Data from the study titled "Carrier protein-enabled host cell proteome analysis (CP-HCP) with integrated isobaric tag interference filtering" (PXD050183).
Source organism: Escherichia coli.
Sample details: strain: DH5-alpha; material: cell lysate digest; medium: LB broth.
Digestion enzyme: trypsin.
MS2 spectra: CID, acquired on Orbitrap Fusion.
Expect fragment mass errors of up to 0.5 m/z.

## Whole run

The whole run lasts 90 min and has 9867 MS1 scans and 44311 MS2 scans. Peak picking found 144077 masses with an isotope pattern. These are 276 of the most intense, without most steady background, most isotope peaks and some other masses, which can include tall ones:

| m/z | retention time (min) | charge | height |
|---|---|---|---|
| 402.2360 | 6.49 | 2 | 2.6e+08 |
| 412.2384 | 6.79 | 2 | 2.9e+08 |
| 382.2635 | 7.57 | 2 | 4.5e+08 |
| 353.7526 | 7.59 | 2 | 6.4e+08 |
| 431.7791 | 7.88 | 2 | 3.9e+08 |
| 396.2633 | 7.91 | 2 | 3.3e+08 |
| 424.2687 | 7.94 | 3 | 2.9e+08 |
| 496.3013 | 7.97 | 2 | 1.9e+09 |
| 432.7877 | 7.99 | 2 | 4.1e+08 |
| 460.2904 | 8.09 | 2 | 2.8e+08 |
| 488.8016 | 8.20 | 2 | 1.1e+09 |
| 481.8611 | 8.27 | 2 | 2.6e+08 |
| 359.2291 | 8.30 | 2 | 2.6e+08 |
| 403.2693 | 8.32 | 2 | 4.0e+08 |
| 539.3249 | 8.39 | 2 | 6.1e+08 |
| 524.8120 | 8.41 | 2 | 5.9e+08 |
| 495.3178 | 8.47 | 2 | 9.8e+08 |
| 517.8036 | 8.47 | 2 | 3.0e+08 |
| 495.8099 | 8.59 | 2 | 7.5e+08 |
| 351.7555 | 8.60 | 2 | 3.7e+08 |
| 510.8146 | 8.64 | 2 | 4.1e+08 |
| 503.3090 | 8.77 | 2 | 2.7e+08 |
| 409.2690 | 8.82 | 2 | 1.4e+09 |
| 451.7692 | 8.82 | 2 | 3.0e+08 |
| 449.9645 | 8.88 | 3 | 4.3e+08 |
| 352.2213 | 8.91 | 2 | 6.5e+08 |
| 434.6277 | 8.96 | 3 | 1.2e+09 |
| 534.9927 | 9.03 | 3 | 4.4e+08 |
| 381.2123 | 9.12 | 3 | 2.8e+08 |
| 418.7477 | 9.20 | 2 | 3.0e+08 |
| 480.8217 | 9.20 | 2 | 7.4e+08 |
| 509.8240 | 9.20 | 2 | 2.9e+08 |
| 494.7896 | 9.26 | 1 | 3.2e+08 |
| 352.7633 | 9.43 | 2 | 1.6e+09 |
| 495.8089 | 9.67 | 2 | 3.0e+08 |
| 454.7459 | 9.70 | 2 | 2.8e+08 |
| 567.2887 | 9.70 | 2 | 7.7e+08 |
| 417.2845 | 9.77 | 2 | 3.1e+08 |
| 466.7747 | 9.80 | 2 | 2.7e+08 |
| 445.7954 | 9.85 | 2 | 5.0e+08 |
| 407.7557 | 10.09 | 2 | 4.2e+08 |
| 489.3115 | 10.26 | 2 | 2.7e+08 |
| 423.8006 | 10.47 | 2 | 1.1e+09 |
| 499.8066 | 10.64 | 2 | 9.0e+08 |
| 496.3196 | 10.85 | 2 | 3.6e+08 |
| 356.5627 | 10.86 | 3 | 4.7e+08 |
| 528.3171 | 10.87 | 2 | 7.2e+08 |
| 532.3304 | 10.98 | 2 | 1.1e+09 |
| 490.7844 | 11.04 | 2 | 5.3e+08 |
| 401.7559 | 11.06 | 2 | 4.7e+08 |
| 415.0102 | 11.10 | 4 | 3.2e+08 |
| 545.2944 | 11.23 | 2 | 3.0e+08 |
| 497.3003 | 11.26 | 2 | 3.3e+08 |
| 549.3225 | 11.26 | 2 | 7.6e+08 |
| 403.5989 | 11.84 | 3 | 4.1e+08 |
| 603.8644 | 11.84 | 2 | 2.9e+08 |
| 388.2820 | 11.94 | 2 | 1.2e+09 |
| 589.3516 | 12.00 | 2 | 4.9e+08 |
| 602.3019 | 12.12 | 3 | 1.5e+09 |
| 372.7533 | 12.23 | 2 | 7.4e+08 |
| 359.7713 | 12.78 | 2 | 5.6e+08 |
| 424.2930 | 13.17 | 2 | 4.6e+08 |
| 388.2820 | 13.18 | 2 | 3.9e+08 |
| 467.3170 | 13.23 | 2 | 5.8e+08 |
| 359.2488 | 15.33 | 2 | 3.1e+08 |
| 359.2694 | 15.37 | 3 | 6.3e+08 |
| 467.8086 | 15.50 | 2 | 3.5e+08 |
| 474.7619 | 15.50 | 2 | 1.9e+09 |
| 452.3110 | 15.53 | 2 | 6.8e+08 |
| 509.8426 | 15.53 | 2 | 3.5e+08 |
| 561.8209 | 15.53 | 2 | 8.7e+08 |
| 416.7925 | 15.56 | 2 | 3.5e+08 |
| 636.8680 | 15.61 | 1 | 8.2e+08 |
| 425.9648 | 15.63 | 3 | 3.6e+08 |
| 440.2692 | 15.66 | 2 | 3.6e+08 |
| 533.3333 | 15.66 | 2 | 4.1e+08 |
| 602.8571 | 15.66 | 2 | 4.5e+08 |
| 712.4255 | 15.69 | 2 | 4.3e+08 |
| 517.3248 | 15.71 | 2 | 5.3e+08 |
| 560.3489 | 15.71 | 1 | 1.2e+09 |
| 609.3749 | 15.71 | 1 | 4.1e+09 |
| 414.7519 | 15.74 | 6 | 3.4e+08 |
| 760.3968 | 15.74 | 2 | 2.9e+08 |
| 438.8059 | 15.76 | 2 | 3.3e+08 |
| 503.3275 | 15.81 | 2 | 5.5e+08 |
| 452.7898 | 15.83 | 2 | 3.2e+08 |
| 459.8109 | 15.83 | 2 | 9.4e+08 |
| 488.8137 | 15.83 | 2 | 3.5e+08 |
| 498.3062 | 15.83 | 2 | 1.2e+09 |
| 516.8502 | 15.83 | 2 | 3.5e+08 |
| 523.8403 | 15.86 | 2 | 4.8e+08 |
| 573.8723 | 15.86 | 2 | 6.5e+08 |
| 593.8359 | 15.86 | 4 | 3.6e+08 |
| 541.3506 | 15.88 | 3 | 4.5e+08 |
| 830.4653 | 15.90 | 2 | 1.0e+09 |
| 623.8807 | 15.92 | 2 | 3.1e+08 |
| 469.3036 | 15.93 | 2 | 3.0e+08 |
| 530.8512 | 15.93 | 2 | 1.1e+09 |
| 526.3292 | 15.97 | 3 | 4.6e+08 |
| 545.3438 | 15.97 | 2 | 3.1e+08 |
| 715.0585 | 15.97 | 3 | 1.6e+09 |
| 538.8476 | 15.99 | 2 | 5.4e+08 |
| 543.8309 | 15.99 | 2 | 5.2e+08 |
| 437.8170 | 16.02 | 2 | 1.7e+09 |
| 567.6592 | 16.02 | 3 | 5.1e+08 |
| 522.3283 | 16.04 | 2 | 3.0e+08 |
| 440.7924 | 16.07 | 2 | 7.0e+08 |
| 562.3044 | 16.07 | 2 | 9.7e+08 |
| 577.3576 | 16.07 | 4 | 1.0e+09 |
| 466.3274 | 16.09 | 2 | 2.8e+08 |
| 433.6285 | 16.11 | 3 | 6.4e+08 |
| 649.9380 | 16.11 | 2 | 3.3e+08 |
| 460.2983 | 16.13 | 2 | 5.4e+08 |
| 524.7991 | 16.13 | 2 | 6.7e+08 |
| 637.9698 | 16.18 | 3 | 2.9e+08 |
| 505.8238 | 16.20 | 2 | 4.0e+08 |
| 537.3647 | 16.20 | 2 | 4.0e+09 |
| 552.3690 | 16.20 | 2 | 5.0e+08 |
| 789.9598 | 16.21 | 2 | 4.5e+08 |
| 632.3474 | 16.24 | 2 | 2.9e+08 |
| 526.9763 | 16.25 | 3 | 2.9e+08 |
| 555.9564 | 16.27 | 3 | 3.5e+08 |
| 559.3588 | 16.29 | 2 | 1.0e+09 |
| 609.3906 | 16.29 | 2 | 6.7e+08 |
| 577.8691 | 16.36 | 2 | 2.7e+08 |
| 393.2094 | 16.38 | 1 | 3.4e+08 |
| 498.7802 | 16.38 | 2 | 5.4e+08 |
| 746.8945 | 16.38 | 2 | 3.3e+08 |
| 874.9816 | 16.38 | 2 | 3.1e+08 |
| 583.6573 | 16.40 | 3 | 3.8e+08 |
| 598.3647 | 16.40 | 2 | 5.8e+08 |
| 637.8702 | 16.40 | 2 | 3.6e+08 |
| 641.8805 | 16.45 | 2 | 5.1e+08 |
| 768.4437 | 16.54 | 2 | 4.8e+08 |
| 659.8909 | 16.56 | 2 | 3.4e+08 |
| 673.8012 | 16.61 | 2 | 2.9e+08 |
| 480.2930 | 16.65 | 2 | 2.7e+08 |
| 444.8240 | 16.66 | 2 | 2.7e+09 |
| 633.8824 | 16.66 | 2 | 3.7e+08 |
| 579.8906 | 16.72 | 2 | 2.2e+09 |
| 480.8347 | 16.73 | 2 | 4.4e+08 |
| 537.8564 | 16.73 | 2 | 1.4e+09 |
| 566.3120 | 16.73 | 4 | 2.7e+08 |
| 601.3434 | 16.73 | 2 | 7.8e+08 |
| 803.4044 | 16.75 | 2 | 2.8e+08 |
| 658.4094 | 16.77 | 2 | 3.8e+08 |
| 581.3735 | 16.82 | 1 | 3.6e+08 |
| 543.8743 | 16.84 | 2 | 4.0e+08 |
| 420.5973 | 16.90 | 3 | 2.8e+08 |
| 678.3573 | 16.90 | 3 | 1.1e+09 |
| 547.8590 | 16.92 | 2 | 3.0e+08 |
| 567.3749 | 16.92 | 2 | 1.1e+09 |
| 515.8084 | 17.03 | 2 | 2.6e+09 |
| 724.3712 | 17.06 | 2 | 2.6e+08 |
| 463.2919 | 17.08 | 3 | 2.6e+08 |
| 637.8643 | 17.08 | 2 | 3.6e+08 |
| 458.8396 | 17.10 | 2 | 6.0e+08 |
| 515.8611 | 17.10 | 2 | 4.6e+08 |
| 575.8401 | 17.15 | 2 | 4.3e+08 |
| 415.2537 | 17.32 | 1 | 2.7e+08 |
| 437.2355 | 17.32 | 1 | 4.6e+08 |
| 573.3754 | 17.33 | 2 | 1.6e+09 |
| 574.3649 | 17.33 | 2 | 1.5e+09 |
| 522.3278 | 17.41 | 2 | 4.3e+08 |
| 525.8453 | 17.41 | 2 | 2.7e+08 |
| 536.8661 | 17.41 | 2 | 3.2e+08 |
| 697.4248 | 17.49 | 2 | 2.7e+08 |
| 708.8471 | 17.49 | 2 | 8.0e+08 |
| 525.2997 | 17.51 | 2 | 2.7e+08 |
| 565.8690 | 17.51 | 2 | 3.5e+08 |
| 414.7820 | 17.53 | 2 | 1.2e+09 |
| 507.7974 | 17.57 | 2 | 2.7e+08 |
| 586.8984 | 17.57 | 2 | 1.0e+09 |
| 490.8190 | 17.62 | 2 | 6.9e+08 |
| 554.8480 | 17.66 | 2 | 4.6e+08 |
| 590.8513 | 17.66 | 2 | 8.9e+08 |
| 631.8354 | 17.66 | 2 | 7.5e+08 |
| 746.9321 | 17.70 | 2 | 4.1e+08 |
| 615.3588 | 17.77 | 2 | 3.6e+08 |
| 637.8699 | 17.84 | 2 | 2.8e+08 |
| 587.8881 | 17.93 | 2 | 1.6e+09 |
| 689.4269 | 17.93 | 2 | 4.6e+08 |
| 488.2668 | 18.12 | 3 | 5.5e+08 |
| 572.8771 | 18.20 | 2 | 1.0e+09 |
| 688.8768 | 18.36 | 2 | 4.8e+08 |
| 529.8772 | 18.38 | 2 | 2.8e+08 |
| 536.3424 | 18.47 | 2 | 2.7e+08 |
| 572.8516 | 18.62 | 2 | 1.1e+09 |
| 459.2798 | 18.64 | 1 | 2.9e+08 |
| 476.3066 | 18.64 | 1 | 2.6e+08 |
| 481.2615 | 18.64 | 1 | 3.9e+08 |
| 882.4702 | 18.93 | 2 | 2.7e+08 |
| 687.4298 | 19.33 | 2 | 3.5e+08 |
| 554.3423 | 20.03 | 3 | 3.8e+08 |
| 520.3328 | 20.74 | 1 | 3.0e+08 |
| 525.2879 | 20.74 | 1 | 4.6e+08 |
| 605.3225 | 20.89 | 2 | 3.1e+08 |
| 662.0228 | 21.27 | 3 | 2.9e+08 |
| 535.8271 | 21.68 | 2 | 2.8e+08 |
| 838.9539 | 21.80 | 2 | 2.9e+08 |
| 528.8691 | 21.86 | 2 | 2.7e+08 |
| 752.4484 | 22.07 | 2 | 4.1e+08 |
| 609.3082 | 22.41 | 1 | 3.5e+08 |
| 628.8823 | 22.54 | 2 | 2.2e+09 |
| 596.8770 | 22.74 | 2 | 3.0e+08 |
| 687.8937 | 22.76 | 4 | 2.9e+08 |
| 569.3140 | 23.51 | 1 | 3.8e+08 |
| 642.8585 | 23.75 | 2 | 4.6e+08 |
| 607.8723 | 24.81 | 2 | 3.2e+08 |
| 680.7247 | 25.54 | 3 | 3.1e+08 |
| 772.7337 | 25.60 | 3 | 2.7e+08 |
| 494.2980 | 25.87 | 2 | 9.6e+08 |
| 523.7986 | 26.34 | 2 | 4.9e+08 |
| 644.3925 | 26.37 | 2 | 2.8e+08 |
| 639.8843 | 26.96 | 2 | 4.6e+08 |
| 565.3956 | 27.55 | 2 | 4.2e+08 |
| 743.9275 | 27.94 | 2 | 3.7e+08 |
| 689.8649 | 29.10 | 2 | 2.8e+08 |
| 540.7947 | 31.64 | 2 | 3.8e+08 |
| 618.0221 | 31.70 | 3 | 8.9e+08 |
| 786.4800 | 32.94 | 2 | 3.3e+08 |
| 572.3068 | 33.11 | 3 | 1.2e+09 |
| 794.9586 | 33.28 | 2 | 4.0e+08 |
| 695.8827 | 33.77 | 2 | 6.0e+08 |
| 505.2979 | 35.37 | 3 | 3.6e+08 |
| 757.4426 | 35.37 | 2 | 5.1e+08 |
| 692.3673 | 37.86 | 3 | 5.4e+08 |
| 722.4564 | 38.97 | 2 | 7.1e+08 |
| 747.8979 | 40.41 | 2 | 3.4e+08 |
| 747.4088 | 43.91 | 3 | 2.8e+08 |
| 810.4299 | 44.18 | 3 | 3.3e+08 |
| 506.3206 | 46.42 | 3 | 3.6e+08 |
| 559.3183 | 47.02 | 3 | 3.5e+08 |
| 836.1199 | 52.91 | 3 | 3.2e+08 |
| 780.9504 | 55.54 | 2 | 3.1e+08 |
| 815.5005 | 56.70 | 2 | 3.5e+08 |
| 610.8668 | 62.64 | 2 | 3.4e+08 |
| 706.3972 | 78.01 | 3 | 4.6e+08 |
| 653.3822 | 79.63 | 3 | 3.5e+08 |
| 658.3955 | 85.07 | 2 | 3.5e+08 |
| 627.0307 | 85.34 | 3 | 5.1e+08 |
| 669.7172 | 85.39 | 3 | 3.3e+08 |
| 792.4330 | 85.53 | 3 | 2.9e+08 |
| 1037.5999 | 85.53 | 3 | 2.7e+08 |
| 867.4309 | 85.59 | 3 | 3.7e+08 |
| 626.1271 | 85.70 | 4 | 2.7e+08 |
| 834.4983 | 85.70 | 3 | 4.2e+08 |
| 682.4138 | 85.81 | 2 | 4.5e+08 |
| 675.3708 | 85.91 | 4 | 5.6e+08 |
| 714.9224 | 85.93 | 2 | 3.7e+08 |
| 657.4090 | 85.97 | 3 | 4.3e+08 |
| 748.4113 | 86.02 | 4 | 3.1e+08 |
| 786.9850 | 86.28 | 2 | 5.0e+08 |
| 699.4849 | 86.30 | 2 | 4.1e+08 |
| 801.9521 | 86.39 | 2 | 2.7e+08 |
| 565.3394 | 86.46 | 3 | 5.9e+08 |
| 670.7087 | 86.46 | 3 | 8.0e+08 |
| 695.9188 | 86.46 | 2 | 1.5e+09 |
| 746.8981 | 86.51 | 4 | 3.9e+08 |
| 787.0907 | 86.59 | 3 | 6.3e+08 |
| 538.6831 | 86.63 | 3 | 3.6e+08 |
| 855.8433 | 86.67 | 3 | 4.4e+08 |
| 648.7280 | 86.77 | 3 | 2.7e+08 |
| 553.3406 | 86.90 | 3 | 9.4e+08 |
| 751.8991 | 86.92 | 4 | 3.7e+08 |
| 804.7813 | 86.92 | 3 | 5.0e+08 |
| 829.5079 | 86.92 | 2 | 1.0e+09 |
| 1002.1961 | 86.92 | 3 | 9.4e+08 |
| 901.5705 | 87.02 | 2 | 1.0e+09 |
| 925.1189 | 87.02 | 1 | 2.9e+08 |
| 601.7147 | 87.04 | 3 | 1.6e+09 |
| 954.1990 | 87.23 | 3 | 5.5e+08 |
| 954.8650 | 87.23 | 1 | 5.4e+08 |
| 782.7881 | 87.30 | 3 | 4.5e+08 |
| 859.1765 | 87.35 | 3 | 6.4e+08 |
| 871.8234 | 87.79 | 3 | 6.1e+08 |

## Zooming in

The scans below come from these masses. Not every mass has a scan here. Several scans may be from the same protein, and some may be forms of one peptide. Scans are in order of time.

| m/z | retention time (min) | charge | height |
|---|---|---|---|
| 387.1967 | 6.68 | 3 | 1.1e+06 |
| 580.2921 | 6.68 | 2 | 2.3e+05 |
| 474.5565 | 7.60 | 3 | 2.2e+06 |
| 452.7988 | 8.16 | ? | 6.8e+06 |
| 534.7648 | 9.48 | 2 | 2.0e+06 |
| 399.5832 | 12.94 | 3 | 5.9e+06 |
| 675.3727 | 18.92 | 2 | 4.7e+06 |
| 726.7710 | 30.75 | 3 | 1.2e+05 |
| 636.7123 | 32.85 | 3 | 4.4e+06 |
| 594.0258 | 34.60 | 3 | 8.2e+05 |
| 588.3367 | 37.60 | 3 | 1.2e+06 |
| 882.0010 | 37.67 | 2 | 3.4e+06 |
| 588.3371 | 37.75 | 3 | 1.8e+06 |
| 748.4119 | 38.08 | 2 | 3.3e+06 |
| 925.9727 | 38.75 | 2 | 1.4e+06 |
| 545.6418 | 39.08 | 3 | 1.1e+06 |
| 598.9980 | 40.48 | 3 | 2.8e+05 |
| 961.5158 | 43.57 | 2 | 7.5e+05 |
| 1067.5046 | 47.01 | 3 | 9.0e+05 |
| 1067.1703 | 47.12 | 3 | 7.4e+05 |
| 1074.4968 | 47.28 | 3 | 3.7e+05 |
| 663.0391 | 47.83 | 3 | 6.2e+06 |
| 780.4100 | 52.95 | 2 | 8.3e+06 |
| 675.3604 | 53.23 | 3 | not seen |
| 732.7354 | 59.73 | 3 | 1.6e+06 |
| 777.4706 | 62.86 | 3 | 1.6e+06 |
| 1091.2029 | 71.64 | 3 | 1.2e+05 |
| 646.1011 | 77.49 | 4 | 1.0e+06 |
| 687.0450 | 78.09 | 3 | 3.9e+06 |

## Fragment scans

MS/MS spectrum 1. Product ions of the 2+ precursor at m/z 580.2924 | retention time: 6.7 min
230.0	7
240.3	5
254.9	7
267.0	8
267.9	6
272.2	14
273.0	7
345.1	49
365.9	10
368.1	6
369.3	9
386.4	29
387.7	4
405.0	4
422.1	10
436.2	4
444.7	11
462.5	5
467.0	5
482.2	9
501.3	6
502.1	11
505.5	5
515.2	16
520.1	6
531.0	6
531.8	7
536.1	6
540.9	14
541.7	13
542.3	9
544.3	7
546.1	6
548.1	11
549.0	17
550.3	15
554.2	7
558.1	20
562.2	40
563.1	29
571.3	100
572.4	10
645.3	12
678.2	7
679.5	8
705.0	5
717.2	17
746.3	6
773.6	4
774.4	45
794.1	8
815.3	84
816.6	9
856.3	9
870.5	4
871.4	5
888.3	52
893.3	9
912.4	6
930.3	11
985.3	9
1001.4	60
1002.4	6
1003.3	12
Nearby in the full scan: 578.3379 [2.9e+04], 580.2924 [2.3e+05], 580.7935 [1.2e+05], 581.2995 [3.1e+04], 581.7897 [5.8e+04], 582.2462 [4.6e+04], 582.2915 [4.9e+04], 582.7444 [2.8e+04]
Annotated peaks: 272.2: y2 +PR, 515.2: y4 +EN, 815.3: y6 +HY, 345.1: b1 +(tmt)-D, 482.2: b2 +H, 645.3: b3 +Y, 774.4: b4 +E, 888.3: b5 +N, 444.7: b5++, 368.1: y3-H2O, 369.3: y3-NH3, 870.5: b5-H2O, 871.4: b5-NH3, 571.3: parent-H2O++
Top candidate: (tmt)-DHYENPR
Est. probability: 99%

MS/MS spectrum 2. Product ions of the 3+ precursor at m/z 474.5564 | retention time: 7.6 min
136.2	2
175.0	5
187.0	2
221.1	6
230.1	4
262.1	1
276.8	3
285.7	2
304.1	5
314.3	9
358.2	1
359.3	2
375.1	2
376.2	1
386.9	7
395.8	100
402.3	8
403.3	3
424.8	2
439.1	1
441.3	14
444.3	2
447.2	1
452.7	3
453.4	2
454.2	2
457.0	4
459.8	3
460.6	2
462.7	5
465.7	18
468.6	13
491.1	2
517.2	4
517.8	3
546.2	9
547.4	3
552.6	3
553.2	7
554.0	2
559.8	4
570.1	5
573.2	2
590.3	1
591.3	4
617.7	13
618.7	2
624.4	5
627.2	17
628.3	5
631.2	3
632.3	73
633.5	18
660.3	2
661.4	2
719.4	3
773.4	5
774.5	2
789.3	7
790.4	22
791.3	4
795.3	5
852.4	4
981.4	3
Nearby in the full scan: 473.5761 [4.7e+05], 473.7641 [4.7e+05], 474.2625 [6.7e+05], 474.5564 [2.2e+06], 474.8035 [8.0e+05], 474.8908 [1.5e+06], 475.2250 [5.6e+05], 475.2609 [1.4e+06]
Annotated peaks: 175.0: y1 +R, 304.1: y2 +E, 441.3: y3 +H, 221.1: y3++, 570.1: y4 +E, 285.7: y4++, 627.2: y5 +G, 314.3: y5++, 790.4: y6 +Y, 395.8: y6++, 453.4: y7++ +D, 517.2: b3 +(tmt)-EGT, 632.3: b4 +D, 795.3: b5 +Y, 852.4: b6 +G, 981.4: b7 +E, 559.8: b8++ +H, 624.4: b9++ +E, 553.2: y4-NH3, 468.6: parent-H2O+++, 628.3: y5 13C, 633.5: b4 13C, 791.3: y6 13C
Top candidate: (tmt)-EGTDYGEHER
Est. probability: 99%

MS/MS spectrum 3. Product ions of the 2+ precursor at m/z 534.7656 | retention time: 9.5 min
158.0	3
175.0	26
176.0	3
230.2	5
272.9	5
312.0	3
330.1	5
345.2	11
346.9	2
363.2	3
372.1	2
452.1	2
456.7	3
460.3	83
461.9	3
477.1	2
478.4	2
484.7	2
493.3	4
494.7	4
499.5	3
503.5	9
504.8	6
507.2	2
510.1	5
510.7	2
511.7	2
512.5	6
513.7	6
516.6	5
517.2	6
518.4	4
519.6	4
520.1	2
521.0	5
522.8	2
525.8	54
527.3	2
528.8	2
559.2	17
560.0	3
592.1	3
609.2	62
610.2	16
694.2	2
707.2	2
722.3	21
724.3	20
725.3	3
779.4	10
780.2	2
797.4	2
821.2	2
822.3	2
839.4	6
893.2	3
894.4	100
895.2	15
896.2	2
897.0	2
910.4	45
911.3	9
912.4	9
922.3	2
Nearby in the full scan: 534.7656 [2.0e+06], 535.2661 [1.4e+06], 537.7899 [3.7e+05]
Annotated peaks: 175.0: y1 +R, 510.1: y4 +YGD, 609.2: y5 +V, 724.3: y6 +D, 345.2: b1 +(tmt)-D, 460.3: b2 +D, 559.2: b3 +V, 722.3: b4 +Y, 779.4: b5 +G, 894.4: b6 +D, 158.0: y1-NH3, 330.1: y3-NH3, 592.1: y5-NH3, 525.8: parent-H2O++, 610.2: y5 13C, 725.3: y6 13C, 895.2: b6 13C
Top candidate: (tmt)-DDVYGDR
Est. probability: 99%

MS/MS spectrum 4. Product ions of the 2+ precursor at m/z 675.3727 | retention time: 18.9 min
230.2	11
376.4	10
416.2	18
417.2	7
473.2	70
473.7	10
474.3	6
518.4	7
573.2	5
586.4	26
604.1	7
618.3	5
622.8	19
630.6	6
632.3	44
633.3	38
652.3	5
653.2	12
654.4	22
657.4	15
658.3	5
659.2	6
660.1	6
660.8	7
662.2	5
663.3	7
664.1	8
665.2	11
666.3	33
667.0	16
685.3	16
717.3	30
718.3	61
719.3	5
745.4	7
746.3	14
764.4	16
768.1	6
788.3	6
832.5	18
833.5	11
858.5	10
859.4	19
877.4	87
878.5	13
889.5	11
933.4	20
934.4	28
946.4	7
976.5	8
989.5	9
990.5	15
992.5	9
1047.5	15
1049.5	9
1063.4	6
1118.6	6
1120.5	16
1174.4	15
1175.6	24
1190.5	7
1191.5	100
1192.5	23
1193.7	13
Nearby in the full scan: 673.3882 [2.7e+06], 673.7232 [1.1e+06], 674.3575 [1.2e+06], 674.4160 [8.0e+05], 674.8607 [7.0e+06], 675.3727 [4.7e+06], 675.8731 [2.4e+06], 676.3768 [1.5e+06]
Annotated peaks: 665.2: y6, 764.4: y7 +V, 877.4: y8 +I, 992.5: y9 +D, 1063.4: y10 +A, 473.2: b3 +(tmt)-GAD, 586.4: b4 +I, 685.3: b5 +V, 832.5: b6 +F, 889.5: b7 +G, 976.5: b8 +S, 1047.5: b9 +A, 1175.6: b10 +Q, 746.3: y7-H2O, 859.4: y8-H2O, 666.3: parent-H2O++, 833.5: b6 13C, 878.5: y8 13C
Top candidate: (tmt)-GADIVFGSAQR
Est. probability: 99%

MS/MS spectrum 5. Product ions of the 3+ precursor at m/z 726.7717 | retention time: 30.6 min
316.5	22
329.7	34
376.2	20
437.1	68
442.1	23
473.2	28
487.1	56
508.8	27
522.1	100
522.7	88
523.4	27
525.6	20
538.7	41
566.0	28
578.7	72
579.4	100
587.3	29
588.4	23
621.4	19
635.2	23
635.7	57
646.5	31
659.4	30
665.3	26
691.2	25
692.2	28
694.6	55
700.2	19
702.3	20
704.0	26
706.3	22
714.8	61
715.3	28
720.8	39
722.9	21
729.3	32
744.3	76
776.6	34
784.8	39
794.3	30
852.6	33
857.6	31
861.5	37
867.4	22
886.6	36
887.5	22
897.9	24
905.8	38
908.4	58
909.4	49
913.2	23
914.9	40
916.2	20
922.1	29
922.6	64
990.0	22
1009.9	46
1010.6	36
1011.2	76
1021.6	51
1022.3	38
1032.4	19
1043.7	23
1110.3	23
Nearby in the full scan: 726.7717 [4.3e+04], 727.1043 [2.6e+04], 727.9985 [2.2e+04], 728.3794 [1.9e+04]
Annotated peaks: 794.3: y7, 908.4: y8 +N, 1021.6: y9 +L, 587.3: b1 +(tmt)-K(tmt), 329.7: b2++ +A, 487.1: b5++ +SQV, 1043.7: b6 +A, 635.7: b8++ +IL, 784.8: b11++ +NAN, 706.3: y6-NH3, 720.8: parent-H2O+++
Top candidate: (tmt)-K(tmt)ASQVAILNANYIASR at M+1
Est. probability: 99%

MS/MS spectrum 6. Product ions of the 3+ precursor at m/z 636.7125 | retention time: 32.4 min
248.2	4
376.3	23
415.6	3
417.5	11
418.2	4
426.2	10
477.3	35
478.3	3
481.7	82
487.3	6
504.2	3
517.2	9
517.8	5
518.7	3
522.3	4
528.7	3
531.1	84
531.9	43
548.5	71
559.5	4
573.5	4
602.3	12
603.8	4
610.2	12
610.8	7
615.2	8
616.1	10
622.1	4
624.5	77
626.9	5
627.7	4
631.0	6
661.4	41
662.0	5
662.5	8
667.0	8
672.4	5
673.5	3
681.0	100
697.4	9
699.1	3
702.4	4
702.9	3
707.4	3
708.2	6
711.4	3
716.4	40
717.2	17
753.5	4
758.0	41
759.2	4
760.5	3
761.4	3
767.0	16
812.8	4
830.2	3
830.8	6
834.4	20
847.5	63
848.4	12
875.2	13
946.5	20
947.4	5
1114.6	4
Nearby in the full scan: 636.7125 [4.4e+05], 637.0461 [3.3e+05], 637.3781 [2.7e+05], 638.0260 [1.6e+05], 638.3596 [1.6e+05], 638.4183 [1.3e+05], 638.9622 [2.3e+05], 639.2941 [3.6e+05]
Annotated peaks: 376.3: y1 +K(tmt), 477.3: y2 +T, 548.5: y3 +A, 661.4: y4 +L, 847.5: y5 +W, 946.5: y6 +V, 711.4: y10++, 487.3: b2 +(tmt)-QE, 697.4: b4 +PL, 834.4: b5 +H, 417.5: b5++, 481.7: b6++ +Q, 531.1: b7++ +V, 624.5: b8++ +W, 681.0: b9++ +L, 716.4: b10++ +A, 758.0: b11-H2O++, 767.0: b11++ or y11-H2O++, 478.3: y2 13C, 848.4: y5 13C, 947.4: y6 13C
Top candidate: (tmt)-QEPLHQVWLATK(tmt)
Est. probability: 99%

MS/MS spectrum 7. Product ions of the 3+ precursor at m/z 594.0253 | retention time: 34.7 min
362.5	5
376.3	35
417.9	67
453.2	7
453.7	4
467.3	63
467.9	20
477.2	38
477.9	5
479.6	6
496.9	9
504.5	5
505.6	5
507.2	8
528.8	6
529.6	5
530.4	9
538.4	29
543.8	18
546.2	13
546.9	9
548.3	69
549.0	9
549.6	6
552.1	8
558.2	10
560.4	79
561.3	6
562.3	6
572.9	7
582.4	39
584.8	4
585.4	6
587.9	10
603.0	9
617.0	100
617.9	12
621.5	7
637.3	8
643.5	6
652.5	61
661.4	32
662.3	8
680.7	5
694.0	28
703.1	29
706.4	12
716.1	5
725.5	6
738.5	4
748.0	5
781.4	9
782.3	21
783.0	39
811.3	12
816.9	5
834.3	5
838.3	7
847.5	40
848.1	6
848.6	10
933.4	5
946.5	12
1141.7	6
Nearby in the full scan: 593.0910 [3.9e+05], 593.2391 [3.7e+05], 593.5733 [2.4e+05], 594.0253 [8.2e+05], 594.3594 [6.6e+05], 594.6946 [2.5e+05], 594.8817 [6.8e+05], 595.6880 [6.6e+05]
Relative to scan 6, the neutral mass is about 128.06 Da lighter. Recurring here: scan 6's y1, y2, y3, y4, y5 and y6. Shifted by that mass, divided by the ion's charge: scan 6's b5 to 706.4 (b4 here), b6++ to 417.9 (b5++ here), b7++ to 467.3 (b6++ here), b8++ to 560.4 (b7++ here), b9++ to 617.0 (b8++ here).
Annotated peaks: 376.3: y1 +K(tmt), 477.2: y2 +T, 548.3: y3 +A, 661.4: y4 +L, 847.5: y5 +W, 946.5: y6 +V, 706.4: b4, 834.3: b5 +Q, 417.9: b5++, 933.4: b6 +V, 467.3: b6++, 560.4: b7++ +W, 617.0: b8++ +L, 652.5: b9++ +A, 530.4: y3-H2O, 528.8: y7-H2O++, 694.0: b10-H2O++, 703.1: b10++ or y10-NH3++, 662.3: y4 13C
Top candidate: (tmt)-EPLHQVWLATK(tmt)
Est. probability: 99%

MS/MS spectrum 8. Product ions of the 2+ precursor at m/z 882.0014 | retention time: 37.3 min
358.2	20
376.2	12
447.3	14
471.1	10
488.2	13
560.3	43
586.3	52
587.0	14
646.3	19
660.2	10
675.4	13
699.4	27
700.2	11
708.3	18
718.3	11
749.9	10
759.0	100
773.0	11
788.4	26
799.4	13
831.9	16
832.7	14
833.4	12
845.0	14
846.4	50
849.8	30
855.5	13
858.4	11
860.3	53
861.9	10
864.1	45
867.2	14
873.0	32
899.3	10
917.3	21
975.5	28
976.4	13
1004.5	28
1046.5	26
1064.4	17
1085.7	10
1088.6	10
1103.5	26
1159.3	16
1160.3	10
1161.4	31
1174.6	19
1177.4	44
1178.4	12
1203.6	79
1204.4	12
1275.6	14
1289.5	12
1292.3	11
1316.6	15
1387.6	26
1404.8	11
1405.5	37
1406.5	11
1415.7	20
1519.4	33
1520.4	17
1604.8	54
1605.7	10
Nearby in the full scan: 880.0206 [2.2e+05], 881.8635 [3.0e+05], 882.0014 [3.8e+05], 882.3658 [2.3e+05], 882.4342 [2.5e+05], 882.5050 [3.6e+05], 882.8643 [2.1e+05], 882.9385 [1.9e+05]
Annotated peaks: 376.2: y1 +K(tmt), 447.3: y2 +A, 560.3: y3 +I, 675.4: y4 +D, 788.4: y5 +L, 917.3: y6 +E, 1004.5: y7 +S, 1174.6: y9 +GI, 1275.6: y10 +T, 1404.8: y11 +E, 488.2: b2 +(tmt)-EE, 646.3: b4 +TG, 846.4: b6 +IS, 975.5: b7 +E, 1088.6: b8 +L, 1203.6: b9 +D, 1316.6: b10 +I, 1387.6: b11 +A, 358.2: y1-H2O, 873.0: parent-H2O++, 976.4: b7 13C, 1204.4: b9 13C
Top candidate: (tmt)-EETGISELDIAK(tmt)
Est. probability: 99%

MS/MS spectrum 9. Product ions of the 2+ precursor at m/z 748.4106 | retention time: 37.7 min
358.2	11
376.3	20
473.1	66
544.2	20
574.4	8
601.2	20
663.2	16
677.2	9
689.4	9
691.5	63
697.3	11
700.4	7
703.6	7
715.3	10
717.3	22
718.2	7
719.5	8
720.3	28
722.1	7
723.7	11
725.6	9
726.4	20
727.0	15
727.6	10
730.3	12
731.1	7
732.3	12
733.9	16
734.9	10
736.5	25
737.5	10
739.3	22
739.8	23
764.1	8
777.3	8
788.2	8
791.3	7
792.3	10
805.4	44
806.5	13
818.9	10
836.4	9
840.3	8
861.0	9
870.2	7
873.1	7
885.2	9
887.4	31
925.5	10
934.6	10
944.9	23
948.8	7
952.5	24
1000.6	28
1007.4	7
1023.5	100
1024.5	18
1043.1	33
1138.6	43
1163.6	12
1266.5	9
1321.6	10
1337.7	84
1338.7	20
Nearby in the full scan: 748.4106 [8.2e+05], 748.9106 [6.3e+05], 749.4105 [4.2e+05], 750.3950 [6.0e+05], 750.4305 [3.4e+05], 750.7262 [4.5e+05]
Annotated peaks: 805.4: y7, 952.5: y8 +F, 1023.5: y9 +A, 1138.6: y10 +D, 358.2: b1 +(tmt)-Q, 473.1: b2 +D, 544.2: b3 +A, 691.5: b4 +F, 887.4: b6 +PV, 1000.6: b7 +L, 1163.6: b8 +Y, 1321.6: b10 +TG, 663.2: a4, 739.3: parent-H2O++, 806.5: y7 13C, 1024.5: y9 13C
Top candidate: (tmt)-QDAFPVLYTGR
Est. probability: 99%

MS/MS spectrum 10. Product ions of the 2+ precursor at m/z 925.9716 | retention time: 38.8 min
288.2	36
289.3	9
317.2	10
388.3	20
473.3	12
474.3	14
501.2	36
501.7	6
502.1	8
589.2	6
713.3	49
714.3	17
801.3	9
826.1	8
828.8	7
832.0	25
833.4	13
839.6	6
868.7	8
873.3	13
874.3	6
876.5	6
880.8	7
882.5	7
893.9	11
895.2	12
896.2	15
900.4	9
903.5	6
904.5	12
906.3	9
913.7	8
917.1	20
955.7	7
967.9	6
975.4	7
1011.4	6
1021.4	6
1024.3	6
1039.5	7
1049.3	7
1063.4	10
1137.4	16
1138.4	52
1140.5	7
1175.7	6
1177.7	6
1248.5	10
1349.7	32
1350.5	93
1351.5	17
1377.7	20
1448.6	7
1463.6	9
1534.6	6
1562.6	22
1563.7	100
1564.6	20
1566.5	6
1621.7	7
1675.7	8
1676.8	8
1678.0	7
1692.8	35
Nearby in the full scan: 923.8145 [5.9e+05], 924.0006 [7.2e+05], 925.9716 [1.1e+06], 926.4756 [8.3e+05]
Annotated peaks: 288.2: y2 +IR, 474.3: y4 +AD, 1138.4: y9, 1350.5: y11 +PD, 1463.6: y12 +L, 1534.6: y13 +A, 317.2: b1 +(tmt)-S, 388.3: b2 +A, 501.2: b3 +L, 713.3: b5 +PD, 873.3: b6 +C(cam), 1248.5: b9 +Q(deam)FV, 1377.7: b10 +E, 1448.6: b11 +A, 1563.7: b12 +D, 473.3: a3, 1349.7: a10, 917.1: parent-H2O++, 714.3: b5 13C, 874.3: b6 13C, 1351.5: y11 13C, 1564.6: b12 13C
Top candidate: (tmt)-SALPDC(cam)Q(deam)FVEADIR
Est. probability: 90%

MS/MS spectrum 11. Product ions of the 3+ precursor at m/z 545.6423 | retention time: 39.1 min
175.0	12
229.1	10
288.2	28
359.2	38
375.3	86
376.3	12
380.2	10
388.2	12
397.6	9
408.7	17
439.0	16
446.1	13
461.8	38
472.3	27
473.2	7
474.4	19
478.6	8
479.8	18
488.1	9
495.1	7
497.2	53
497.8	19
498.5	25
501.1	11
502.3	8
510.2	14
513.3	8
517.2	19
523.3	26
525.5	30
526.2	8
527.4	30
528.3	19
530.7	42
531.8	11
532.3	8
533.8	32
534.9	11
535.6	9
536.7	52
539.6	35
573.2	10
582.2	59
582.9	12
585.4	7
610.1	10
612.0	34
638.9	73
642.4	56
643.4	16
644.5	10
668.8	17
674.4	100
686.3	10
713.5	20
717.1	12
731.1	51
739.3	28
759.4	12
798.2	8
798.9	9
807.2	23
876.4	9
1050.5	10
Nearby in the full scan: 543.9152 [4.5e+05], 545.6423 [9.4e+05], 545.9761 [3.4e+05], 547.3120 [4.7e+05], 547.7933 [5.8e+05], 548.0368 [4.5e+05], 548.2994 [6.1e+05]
Annotated peaks: 175.0: y1 +R, 288.2: y2 +I, 359.2: y3 +A, 472.3: y4 +L, 585.4: y5 +L, 642.4: y6 +G, 713.5: y7 +A, 876.4: y8 +Y, 439.0: y8++, 759.4: b6, 461.8: b7++ +Y, 497.2: b8++ +A, 1050.5: b9 +G, 526.2: b9++, 582.2: b10++ +L, 638.9: b11++ +L, 674.4: b12++ +A, 731.1: b13++ +I, 573.2: b4 or b10-H2O++, 539.6: parent-H2O+++, 473.2: y4 13C, 643.4: y6 13C
Top candidate: (tmt)-SGAQGEYAGLLAIR
Est. probability: 99%

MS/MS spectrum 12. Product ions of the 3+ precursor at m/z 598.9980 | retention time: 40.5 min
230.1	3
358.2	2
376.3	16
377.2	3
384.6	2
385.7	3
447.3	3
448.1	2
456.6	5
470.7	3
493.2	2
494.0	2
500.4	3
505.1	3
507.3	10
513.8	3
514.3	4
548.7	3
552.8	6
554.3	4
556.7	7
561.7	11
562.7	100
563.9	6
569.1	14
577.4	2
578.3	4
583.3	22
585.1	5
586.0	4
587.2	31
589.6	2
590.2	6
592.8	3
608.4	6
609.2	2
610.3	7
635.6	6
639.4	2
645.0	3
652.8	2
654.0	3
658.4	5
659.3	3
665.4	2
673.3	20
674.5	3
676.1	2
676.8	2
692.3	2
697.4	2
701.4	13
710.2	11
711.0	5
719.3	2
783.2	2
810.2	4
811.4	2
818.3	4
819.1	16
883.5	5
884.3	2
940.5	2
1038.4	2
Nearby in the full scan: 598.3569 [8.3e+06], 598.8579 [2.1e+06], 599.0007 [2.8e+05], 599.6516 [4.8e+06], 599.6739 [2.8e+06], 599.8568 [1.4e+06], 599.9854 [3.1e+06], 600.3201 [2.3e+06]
Annotated peaks: 376.3: y1 +K(tmt), 507.3: y2 +M, 608.4: y3 +T, 561.7: y8++, 673.3: b4, 883.5: b6 +PL, 940.5: b7 +G, 514.3: b8++ +S, 701.4: b11-H2O++, 710.2: b11++ or y11-H2O++, 377.2: y1 13C, 609.2: y3 13C, 674.5: b4 13C, 884.3: b6 13C
Top candidate: (tmt)-QAMIPLGSC(cam)TMK(tmt)
Est. probability: 99%

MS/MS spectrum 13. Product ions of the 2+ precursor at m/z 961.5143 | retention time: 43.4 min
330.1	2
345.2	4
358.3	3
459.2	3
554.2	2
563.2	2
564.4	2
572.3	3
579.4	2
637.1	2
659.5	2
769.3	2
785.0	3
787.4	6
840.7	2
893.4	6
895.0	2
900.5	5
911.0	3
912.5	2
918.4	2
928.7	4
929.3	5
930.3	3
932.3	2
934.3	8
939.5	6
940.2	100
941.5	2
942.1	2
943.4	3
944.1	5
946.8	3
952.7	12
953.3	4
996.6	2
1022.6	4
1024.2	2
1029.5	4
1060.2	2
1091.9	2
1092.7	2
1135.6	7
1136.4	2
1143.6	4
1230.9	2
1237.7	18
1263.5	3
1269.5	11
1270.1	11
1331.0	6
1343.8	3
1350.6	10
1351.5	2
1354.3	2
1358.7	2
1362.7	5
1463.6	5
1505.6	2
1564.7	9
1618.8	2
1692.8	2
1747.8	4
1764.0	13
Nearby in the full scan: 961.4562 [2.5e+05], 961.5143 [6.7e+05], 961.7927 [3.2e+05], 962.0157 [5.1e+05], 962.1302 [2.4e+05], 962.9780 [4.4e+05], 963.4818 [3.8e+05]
Annotated peaks: 564.4: y4, 893.4: y8, 1022.6: y9 +E, 1135.6: y10 +L, 1263.5: y11 +Q, 1350.6: y12 +S, 1463.6: y13 +L, 1564.7: y14 +T, 358.3: b1 +(tmt)-Q, 459.2: b2 +T, 572.3: b3 +L, 659.5: b4 +S, 787.4: b5 +Q, 900.5: b6 +L, 1029.5: b7 +E, 1143.6: b8 +N, 1358.7: b11 +SGA, 1618.8: b13 +FI, 1747.8: b14 +E, 769.3: b5-H2O, 1269.5: b10-H2O, 952.7: parent-H2O++, 1136.4: y10 13C, 1351.5: y12 13C
Top candidate: (tmt)-QTLSQLENSGAFIER
Est. probability: 99%

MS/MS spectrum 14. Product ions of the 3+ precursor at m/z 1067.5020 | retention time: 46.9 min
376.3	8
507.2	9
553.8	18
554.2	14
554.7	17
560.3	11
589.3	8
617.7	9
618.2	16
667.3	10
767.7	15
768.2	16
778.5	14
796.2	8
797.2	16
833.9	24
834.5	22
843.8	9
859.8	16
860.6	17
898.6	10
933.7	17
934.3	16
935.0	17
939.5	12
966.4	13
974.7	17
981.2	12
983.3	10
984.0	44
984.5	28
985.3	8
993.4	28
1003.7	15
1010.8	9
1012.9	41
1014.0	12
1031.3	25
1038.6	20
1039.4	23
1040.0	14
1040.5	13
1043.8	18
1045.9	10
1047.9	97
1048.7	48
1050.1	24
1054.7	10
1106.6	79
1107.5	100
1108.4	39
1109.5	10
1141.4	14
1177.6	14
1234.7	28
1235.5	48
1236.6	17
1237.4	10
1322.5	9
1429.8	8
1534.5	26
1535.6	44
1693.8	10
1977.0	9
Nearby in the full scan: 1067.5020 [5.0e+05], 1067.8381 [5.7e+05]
Annotated peaks: 376.3: y1 +K(tmt), 507.2: y2 +M, 778.5: y5 +GDV, 1106.6: y8 +PAC(cam), 553.8: y8++, 1177.6: y9 +A, 1234.7: y10 +G, 617.7: y10++, 667.3: y11++ +V, 833.9: y15++, 1322.5: b10, 1535.6: b12 +NV, 797.2: b13++ +G, 934.3: b16++ +SGM, 984.0: b17++ +V, 1012.9: b18++ +G, 1047.9: b19++ +A, 1003.7: b18-H2O++, 560.3: a4, 589.3: y3-NH3 or y9++
Top candidate: (tmt)-N(deam)VGSFDNNDENVGSGMVGAPAC(cam)GDVMK(tmt)
Est. probability: 30%
Runners-up: (tmt)-NVGSFDN(deam)NDENVGSGMVGAPAC(cam)GDVMK(tmt) (prob. 25%); (tmt)-NVGSFDNN(deam)DENVGSGMVGAPAC(cam)GDVMK(tmt) (prob. 25%)

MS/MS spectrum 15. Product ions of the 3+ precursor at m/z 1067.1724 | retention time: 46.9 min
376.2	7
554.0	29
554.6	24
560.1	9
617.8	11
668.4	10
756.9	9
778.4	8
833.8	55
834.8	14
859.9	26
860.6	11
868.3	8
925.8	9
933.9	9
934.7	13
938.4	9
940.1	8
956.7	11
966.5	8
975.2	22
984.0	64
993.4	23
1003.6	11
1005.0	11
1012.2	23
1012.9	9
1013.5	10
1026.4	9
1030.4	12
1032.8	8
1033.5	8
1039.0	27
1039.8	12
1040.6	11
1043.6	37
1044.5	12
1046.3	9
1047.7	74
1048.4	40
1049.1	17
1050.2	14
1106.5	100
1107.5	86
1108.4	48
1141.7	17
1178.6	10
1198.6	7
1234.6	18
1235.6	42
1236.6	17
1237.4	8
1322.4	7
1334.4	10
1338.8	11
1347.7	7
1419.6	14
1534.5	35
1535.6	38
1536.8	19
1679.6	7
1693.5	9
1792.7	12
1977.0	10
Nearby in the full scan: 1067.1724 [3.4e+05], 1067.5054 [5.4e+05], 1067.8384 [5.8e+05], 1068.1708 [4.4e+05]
Annotated peaks: 376.2: y1 +K(tmt), 778.4: y5, 938.4: y6 +C(cam), 1106.5: y8 +PA, 554.0: y8++, 1234.6: y10 +GA, 617.8: y10++, 833.8: y15++, 940.1: y17++ +NV, 1534.5: b12, 868.3: b15++ +GSG, 933.9: b16++ +M, 1012.2: b18++ +VG, 1047.7: b19++ +A, 1419.6: y26-H2O++, 1107.5: y8 13C, 1535.6: b12 13C
Top candidate: (tmt)-NVGSFDNNDENVGSGMVGAPAC(cam)GDVMK(tmt)
Est. probability: 90%

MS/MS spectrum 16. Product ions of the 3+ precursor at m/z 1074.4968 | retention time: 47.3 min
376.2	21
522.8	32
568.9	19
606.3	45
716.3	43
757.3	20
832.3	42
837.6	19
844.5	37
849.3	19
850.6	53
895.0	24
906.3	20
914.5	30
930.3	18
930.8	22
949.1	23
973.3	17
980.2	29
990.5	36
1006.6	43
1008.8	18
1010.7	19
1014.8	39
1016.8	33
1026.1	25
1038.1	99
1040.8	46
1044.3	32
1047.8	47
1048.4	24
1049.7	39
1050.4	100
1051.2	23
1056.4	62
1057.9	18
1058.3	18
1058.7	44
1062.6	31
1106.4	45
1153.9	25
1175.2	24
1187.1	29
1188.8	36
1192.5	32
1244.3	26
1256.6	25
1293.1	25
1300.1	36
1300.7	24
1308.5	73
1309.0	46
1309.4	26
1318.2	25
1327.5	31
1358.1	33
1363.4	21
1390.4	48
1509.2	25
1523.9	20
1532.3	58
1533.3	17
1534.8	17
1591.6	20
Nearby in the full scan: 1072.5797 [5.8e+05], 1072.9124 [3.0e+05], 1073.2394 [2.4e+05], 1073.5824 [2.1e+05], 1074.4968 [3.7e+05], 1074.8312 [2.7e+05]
Annotated peaks: -
Top candidate: unidentified

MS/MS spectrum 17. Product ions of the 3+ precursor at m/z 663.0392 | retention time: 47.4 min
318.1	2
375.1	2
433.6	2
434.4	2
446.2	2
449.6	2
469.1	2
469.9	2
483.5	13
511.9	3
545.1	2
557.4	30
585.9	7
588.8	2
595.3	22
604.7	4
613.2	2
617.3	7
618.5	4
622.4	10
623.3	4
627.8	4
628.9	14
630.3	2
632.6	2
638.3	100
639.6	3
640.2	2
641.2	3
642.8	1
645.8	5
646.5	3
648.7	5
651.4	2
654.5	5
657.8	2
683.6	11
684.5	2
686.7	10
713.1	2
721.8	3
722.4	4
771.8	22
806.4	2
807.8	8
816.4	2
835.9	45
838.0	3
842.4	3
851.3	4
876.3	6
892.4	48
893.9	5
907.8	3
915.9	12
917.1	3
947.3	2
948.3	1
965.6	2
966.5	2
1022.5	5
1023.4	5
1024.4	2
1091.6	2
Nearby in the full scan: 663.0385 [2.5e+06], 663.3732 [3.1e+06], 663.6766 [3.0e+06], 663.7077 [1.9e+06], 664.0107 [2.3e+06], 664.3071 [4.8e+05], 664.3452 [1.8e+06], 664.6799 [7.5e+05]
Annotated peaks: 318.1: y3 +IEG, 446.2: y4 +Q, 1022.5: y10, 511.9: y10++, 683.6: y13++ +PFV, 622.4: b4, 483.5: b7++ +PFV, 628.9: b10++ +PGH, 771.8: b13++ +SVV, 835.9: b14++ +Q, 557.4: b14+++, 892.4: b15++ +I, 595.3: b15+++, 638.3: b16+++ +E, 623.3: b4 13C
Top candidate: (tmt)-AHLAPFVPGHSVVQIEG
Est. probability: 99%

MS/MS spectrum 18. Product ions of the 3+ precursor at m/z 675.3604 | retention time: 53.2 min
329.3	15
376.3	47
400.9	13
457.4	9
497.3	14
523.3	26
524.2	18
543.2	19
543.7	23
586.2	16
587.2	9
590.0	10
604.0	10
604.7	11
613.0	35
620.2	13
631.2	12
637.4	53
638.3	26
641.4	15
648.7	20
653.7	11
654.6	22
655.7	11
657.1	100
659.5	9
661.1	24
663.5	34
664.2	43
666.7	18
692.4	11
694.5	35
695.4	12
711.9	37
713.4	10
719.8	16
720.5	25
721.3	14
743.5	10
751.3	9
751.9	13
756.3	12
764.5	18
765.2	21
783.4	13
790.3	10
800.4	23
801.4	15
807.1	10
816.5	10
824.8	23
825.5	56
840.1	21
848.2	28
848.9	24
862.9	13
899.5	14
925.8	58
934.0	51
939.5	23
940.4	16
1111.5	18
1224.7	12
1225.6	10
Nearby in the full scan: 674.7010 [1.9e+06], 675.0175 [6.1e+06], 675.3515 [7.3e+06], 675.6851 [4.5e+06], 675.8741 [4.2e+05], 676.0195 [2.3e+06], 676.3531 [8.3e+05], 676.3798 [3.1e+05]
Annotated peaks: 376.3: y1 +K(tmt), 523.3: y2 +F, 637.4: y3 +N, 694.5: b10++, 751.3: b11++ +N, 638.3: y3 13C
Top candidate: (tmt)-DALQPADFYHNFK(tmt)
Est. probability: 55%
Runners-up: (tmt)-DALQPADFHYNFK(tmt) (prob. 5%)

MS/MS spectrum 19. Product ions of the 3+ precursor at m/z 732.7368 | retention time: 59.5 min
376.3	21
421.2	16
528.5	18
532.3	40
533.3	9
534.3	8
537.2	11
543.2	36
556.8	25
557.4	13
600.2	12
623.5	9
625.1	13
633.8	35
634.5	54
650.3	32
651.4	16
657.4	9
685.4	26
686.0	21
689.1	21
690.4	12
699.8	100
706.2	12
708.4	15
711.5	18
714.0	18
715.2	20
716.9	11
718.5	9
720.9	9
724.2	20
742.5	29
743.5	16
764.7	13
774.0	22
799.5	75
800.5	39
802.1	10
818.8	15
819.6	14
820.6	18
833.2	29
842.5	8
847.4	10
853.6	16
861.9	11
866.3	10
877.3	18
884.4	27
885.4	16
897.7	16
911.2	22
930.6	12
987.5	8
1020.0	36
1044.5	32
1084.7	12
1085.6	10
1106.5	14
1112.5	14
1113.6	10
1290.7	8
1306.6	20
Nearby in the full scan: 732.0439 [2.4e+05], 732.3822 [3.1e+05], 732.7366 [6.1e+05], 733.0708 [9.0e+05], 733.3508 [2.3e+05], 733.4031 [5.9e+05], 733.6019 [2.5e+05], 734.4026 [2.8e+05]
Annotated peaks: 376.3: y1 +K(tmt), 532.3: y3 +GV, 742.5: y5 +PI, 799.5: y6 +G, 930.6: y7 +M, 987.5: y8 +G, 1084.7: y9 +P, 543.2: y9++, 774.0: y15++, 537.2: b2 +(tmt)-FC(cam), 650.3: b3 +I, 884.4: b5 +PH, 528.5: b8++ +GGG, 1112.5: b9 +G, 556.8: b9++, 633.8: b11++ +PG, 699.8: b12++ +M, 833.2: b15++ +GPI, 911.2: b17++ +GV, 690.4: b12-H2O++, 533.3: y3 13C, 651.4: b3 13C, 743.5: y5 13C, 800.5: y6 13C, 885.4: b5 13C, 1085.6: y9 13C, 1113.6: b9 13C
Top candidate: (tmt)-FC(cam)IPHGGGGPGMGPIGVK(tmt)
Est. probability: 99%

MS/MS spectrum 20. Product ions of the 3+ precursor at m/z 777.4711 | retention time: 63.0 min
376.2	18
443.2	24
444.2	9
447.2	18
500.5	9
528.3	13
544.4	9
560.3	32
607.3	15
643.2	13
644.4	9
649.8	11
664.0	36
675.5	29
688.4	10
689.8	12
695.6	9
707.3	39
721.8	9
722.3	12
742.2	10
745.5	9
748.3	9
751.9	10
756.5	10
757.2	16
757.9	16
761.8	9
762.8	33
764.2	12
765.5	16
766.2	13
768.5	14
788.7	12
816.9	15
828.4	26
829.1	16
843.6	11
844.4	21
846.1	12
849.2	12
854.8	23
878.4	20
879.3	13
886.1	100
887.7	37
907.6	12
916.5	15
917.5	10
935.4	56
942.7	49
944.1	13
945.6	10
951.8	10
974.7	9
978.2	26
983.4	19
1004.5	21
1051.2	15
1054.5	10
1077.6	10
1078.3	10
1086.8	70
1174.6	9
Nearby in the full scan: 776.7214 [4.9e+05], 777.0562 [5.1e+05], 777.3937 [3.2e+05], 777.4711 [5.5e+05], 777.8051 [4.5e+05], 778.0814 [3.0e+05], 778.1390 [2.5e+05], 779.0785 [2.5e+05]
Relative to scan 8, the neutral mass is about 567.40 Da heavier. Shared peaks include that scan's y1, y2, y3, y4, y7 and y9.
Annotated peaks: 376.2: y1 +K(tmt), 447.2: y2 +A, 560.3: y3 +I, 675.5: y4 +D, 1004.5: y7 +SEL, 1174.6: y9 +GI, 528.3: b5++, 607.3: b7++ +TG, 664.0: b8++ +I, 707.3: b9++ +S, 828.4: b11++ +EL, 886.1: b12++ +D, 942.7: b13++ +I, 978.2: b14++ +A, 762.8: b10-H2O++
Top candidate: (tmt)-PLK(tmt)EETGISELDIAK(tmt)
Est. probability: 99%

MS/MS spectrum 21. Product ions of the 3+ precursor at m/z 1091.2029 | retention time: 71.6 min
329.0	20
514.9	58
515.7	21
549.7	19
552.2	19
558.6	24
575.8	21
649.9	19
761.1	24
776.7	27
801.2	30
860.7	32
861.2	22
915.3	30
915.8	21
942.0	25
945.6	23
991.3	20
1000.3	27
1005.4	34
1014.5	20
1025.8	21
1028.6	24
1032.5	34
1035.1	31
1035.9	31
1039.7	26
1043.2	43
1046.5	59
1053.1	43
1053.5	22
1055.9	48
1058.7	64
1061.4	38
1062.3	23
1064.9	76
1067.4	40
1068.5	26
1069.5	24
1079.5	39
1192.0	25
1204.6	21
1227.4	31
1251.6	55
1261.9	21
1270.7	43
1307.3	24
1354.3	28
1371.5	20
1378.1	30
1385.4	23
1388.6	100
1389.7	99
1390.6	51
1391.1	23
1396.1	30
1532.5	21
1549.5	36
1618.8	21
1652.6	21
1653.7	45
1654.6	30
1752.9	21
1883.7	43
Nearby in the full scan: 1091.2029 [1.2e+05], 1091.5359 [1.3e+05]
Annotated peaks: 552.2: y9++, 1204.6: y10 +T, 776.7: y13++ +YPS, 1652.6: y14 +T, 801.2: b6, 915.3: b7 +N, 1028.6: b8 +L, 1618.8: b13, 860.7: b14++ +T, 558.6: b9++ or b3, 942.0: y16++ or b15++, 1388.6: y12 or b11
Top candidate: (tmt)-AEQAGDNLSC(cam)IMVTYPSTHGVYEETIR at M+1
Est. probability: 50%

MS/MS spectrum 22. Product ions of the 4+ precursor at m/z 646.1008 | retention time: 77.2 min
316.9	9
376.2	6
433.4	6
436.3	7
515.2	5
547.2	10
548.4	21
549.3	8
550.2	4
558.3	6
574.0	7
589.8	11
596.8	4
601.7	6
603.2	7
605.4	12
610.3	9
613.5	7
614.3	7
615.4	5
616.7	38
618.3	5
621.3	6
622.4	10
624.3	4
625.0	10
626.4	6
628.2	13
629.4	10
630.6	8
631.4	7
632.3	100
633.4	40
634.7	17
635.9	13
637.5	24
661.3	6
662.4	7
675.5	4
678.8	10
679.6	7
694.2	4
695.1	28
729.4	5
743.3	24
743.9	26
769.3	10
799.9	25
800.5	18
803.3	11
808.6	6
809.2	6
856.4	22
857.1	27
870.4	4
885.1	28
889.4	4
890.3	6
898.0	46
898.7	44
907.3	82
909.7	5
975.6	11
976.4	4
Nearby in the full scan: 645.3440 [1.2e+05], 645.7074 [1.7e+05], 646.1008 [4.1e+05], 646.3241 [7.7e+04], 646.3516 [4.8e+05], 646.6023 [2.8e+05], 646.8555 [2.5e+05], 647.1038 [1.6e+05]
Annotated peaks: 436.3: y3 +FNR, 632.3: y5 +PV, 769.3: y6 +H, 870.4: y7 +T, 558.3: b3 +(tmt)-SIQ, 678.8: b10++, 743.3: b11++ +E, 799.9: b12++ +I, 856.4: b13++ +L, 907.3: b14++ +T, 975.6: b15++ +H, 803.3: b19+++, 614.3: y5-H2O, 898.0: b14-H2O++, 633.4: y5 13C
Top candidate: (tmt)-SIQPAMLRDDEILTHPVFNR
Est. probability: 99%

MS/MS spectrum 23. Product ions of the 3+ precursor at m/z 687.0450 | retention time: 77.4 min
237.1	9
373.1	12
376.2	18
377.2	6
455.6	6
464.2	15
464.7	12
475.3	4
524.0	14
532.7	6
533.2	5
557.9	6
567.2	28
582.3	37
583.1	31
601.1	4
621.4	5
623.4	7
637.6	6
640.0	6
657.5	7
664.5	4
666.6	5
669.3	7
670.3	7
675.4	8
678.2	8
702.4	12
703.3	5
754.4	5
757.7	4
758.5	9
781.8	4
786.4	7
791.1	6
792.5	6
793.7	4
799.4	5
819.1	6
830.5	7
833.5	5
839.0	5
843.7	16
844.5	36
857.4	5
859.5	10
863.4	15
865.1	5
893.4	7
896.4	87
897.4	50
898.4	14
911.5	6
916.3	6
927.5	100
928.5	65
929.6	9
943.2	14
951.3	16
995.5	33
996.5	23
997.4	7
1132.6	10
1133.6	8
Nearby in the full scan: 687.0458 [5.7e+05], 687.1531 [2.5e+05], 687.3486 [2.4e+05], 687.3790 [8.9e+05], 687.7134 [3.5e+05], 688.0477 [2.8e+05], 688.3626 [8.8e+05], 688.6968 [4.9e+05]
Annotated peaks: 373.1: y3 +VVR, 702.4: y6 +TLD, 830.5: y7 +Q, 927.5: y8 +P, 464.2: y8++, 532.7: y9++ +H, 582.3: y10++ +V, 640.0: y11++ +D, 623.4: b3 +(tmt)-FFV, 896.4: b6 +ASD, 995.5: b7 +V, 1132.6: b8 +H, 567.2: b8++, 786.4: b12++, 843.7: b13++ +D, 893.4: b14++ +V, 943.2: b15++ +V, 524.0: y9-H2O++, 703.3: y6 13C, 897.4: b6 13C, 928.5: y8 13C, 996.5: b7 13C, 1133.6: b8 13C
Top candidate: (tmt)-FFVASDVHPQTLDVVR
Est. probability: 99%

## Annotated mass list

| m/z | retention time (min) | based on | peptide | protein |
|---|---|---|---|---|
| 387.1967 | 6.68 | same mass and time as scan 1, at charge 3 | (tmt)-DHYENPR | iscU |
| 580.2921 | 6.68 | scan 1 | (tmt)-DHYENPR | iscU |
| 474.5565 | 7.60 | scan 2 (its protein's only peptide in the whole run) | (tmt)-EGTDYGEHER | yheU (rests on one peptide) |
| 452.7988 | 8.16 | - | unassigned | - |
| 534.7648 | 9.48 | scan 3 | (tmt)-DDVYGDR | gcvP |
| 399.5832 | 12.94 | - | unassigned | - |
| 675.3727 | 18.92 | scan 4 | (tmt)-GADIVFGSAQR | gcvP |
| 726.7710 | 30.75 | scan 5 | (tmt)-K(tmt)ASQVAILNANYIASR at M+1 | gcvP |
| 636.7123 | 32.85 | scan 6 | (tmt)-QEPLHQVWLATK(tmt) | cyaY |
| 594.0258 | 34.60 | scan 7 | (tmt)-EPLHQVWLATK(tmt) | cyaY |
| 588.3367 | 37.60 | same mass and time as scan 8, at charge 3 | (tmt)-EETGISELDIAK(tmt) | gcvP |
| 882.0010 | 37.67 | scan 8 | (tmt)-EETGISELDIAK(tmt) | gcvP |
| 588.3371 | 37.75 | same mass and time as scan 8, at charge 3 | (tmt)-EETGISELDIAK(tmt) | gcvP |
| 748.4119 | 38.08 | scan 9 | (tmt)-QDAFPVLYTGR | gcvP |
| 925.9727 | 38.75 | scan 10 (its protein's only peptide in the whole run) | (tmt)-SALPDC(cam)Q(deam)FVEADIR | tam (rests on one peptide) |
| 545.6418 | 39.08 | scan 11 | (tmt)-SGAQGEYAGLLAIR | gcvP |
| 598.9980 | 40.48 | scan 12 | (tmt)-QAMIPLGSC(cam)TMK(tmt) | gcvP |
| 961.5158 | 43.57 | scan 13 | (tmt)-QTLSQLENSGAFIER | gcvP |
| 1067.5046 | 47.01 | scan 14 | (tmt)-N(deam)VGSFDNNDENVGSGMVGAPAC(cam)GDVMK(tmt) (only a guess) | iscU, if the peptide is right |
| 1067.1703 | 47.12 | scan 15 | (tmt)-NVGSFDNNDENVGSGMVGAPAC(cam)GDVMK(tmt) | iscU |
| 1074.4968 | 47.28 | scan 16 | unassigned | - |
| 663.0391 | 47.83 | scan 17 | (tmt)-AHLAPFVPGHSVVQIEG | gcvP |
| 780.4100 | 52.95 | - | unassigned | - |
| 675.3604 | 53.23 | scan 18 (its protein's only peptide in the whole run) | (tmt)-DALQPADFYHNFK(tmt) (uncertain) | yidF, if the peptide is right (rests on one peptide) |
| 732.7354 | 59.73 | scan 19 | (tmt)-FC(cam)IPHGGGGPGMGPIGVK(tmt) | gcvP |
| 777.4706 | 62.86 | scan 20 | (tmt)-PLK(tmt)EETGISELDIAK(tmt) | gcvP |
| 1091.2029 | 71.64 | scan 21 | (tmt)-AEQAGDNLSC(cam)IMVTYPSTHGVYEETIR at M+1 (uncertain) | gcvP, if the peptide is right |
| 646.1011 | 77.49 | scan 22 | (tmt)-SIQPAMLRDDEILTHPVFNR | gcvP |
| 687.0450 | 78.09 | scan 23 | (tmt)-FFVASDVHPQTLDVVR | gcvP |

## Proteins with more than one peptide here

- Scans 1 and 15: 2 peptides of Iron-sulfur cluster assembly scaffold protein IscU (iscU, P0ACD6). These scans cover residues 9-42 of its 128 residues. Scan 14 may belong here too.
- Scans 3, 4, 5, 8, 9, 11, 12, 13, 17, 19, 20, 22 and 23: 13 peptides of Glycine dehydrogenase (decarboxylating) (gcvP, Q8XD33). These scans cover residues 3-17, 173-188, 262-272, 462-481, 504-515, 571-584, 710-744, 780-795, 797-807, 821-835 and 938-944 of its 957 residues. Scan 21 may belong here too.
- Scans 6 and 7: 2 peptides of Iron-sulfur cluster assembly protein CyaY (cyaY, Q8XAP0). These scans cover residues 54-65 of its 106 residues.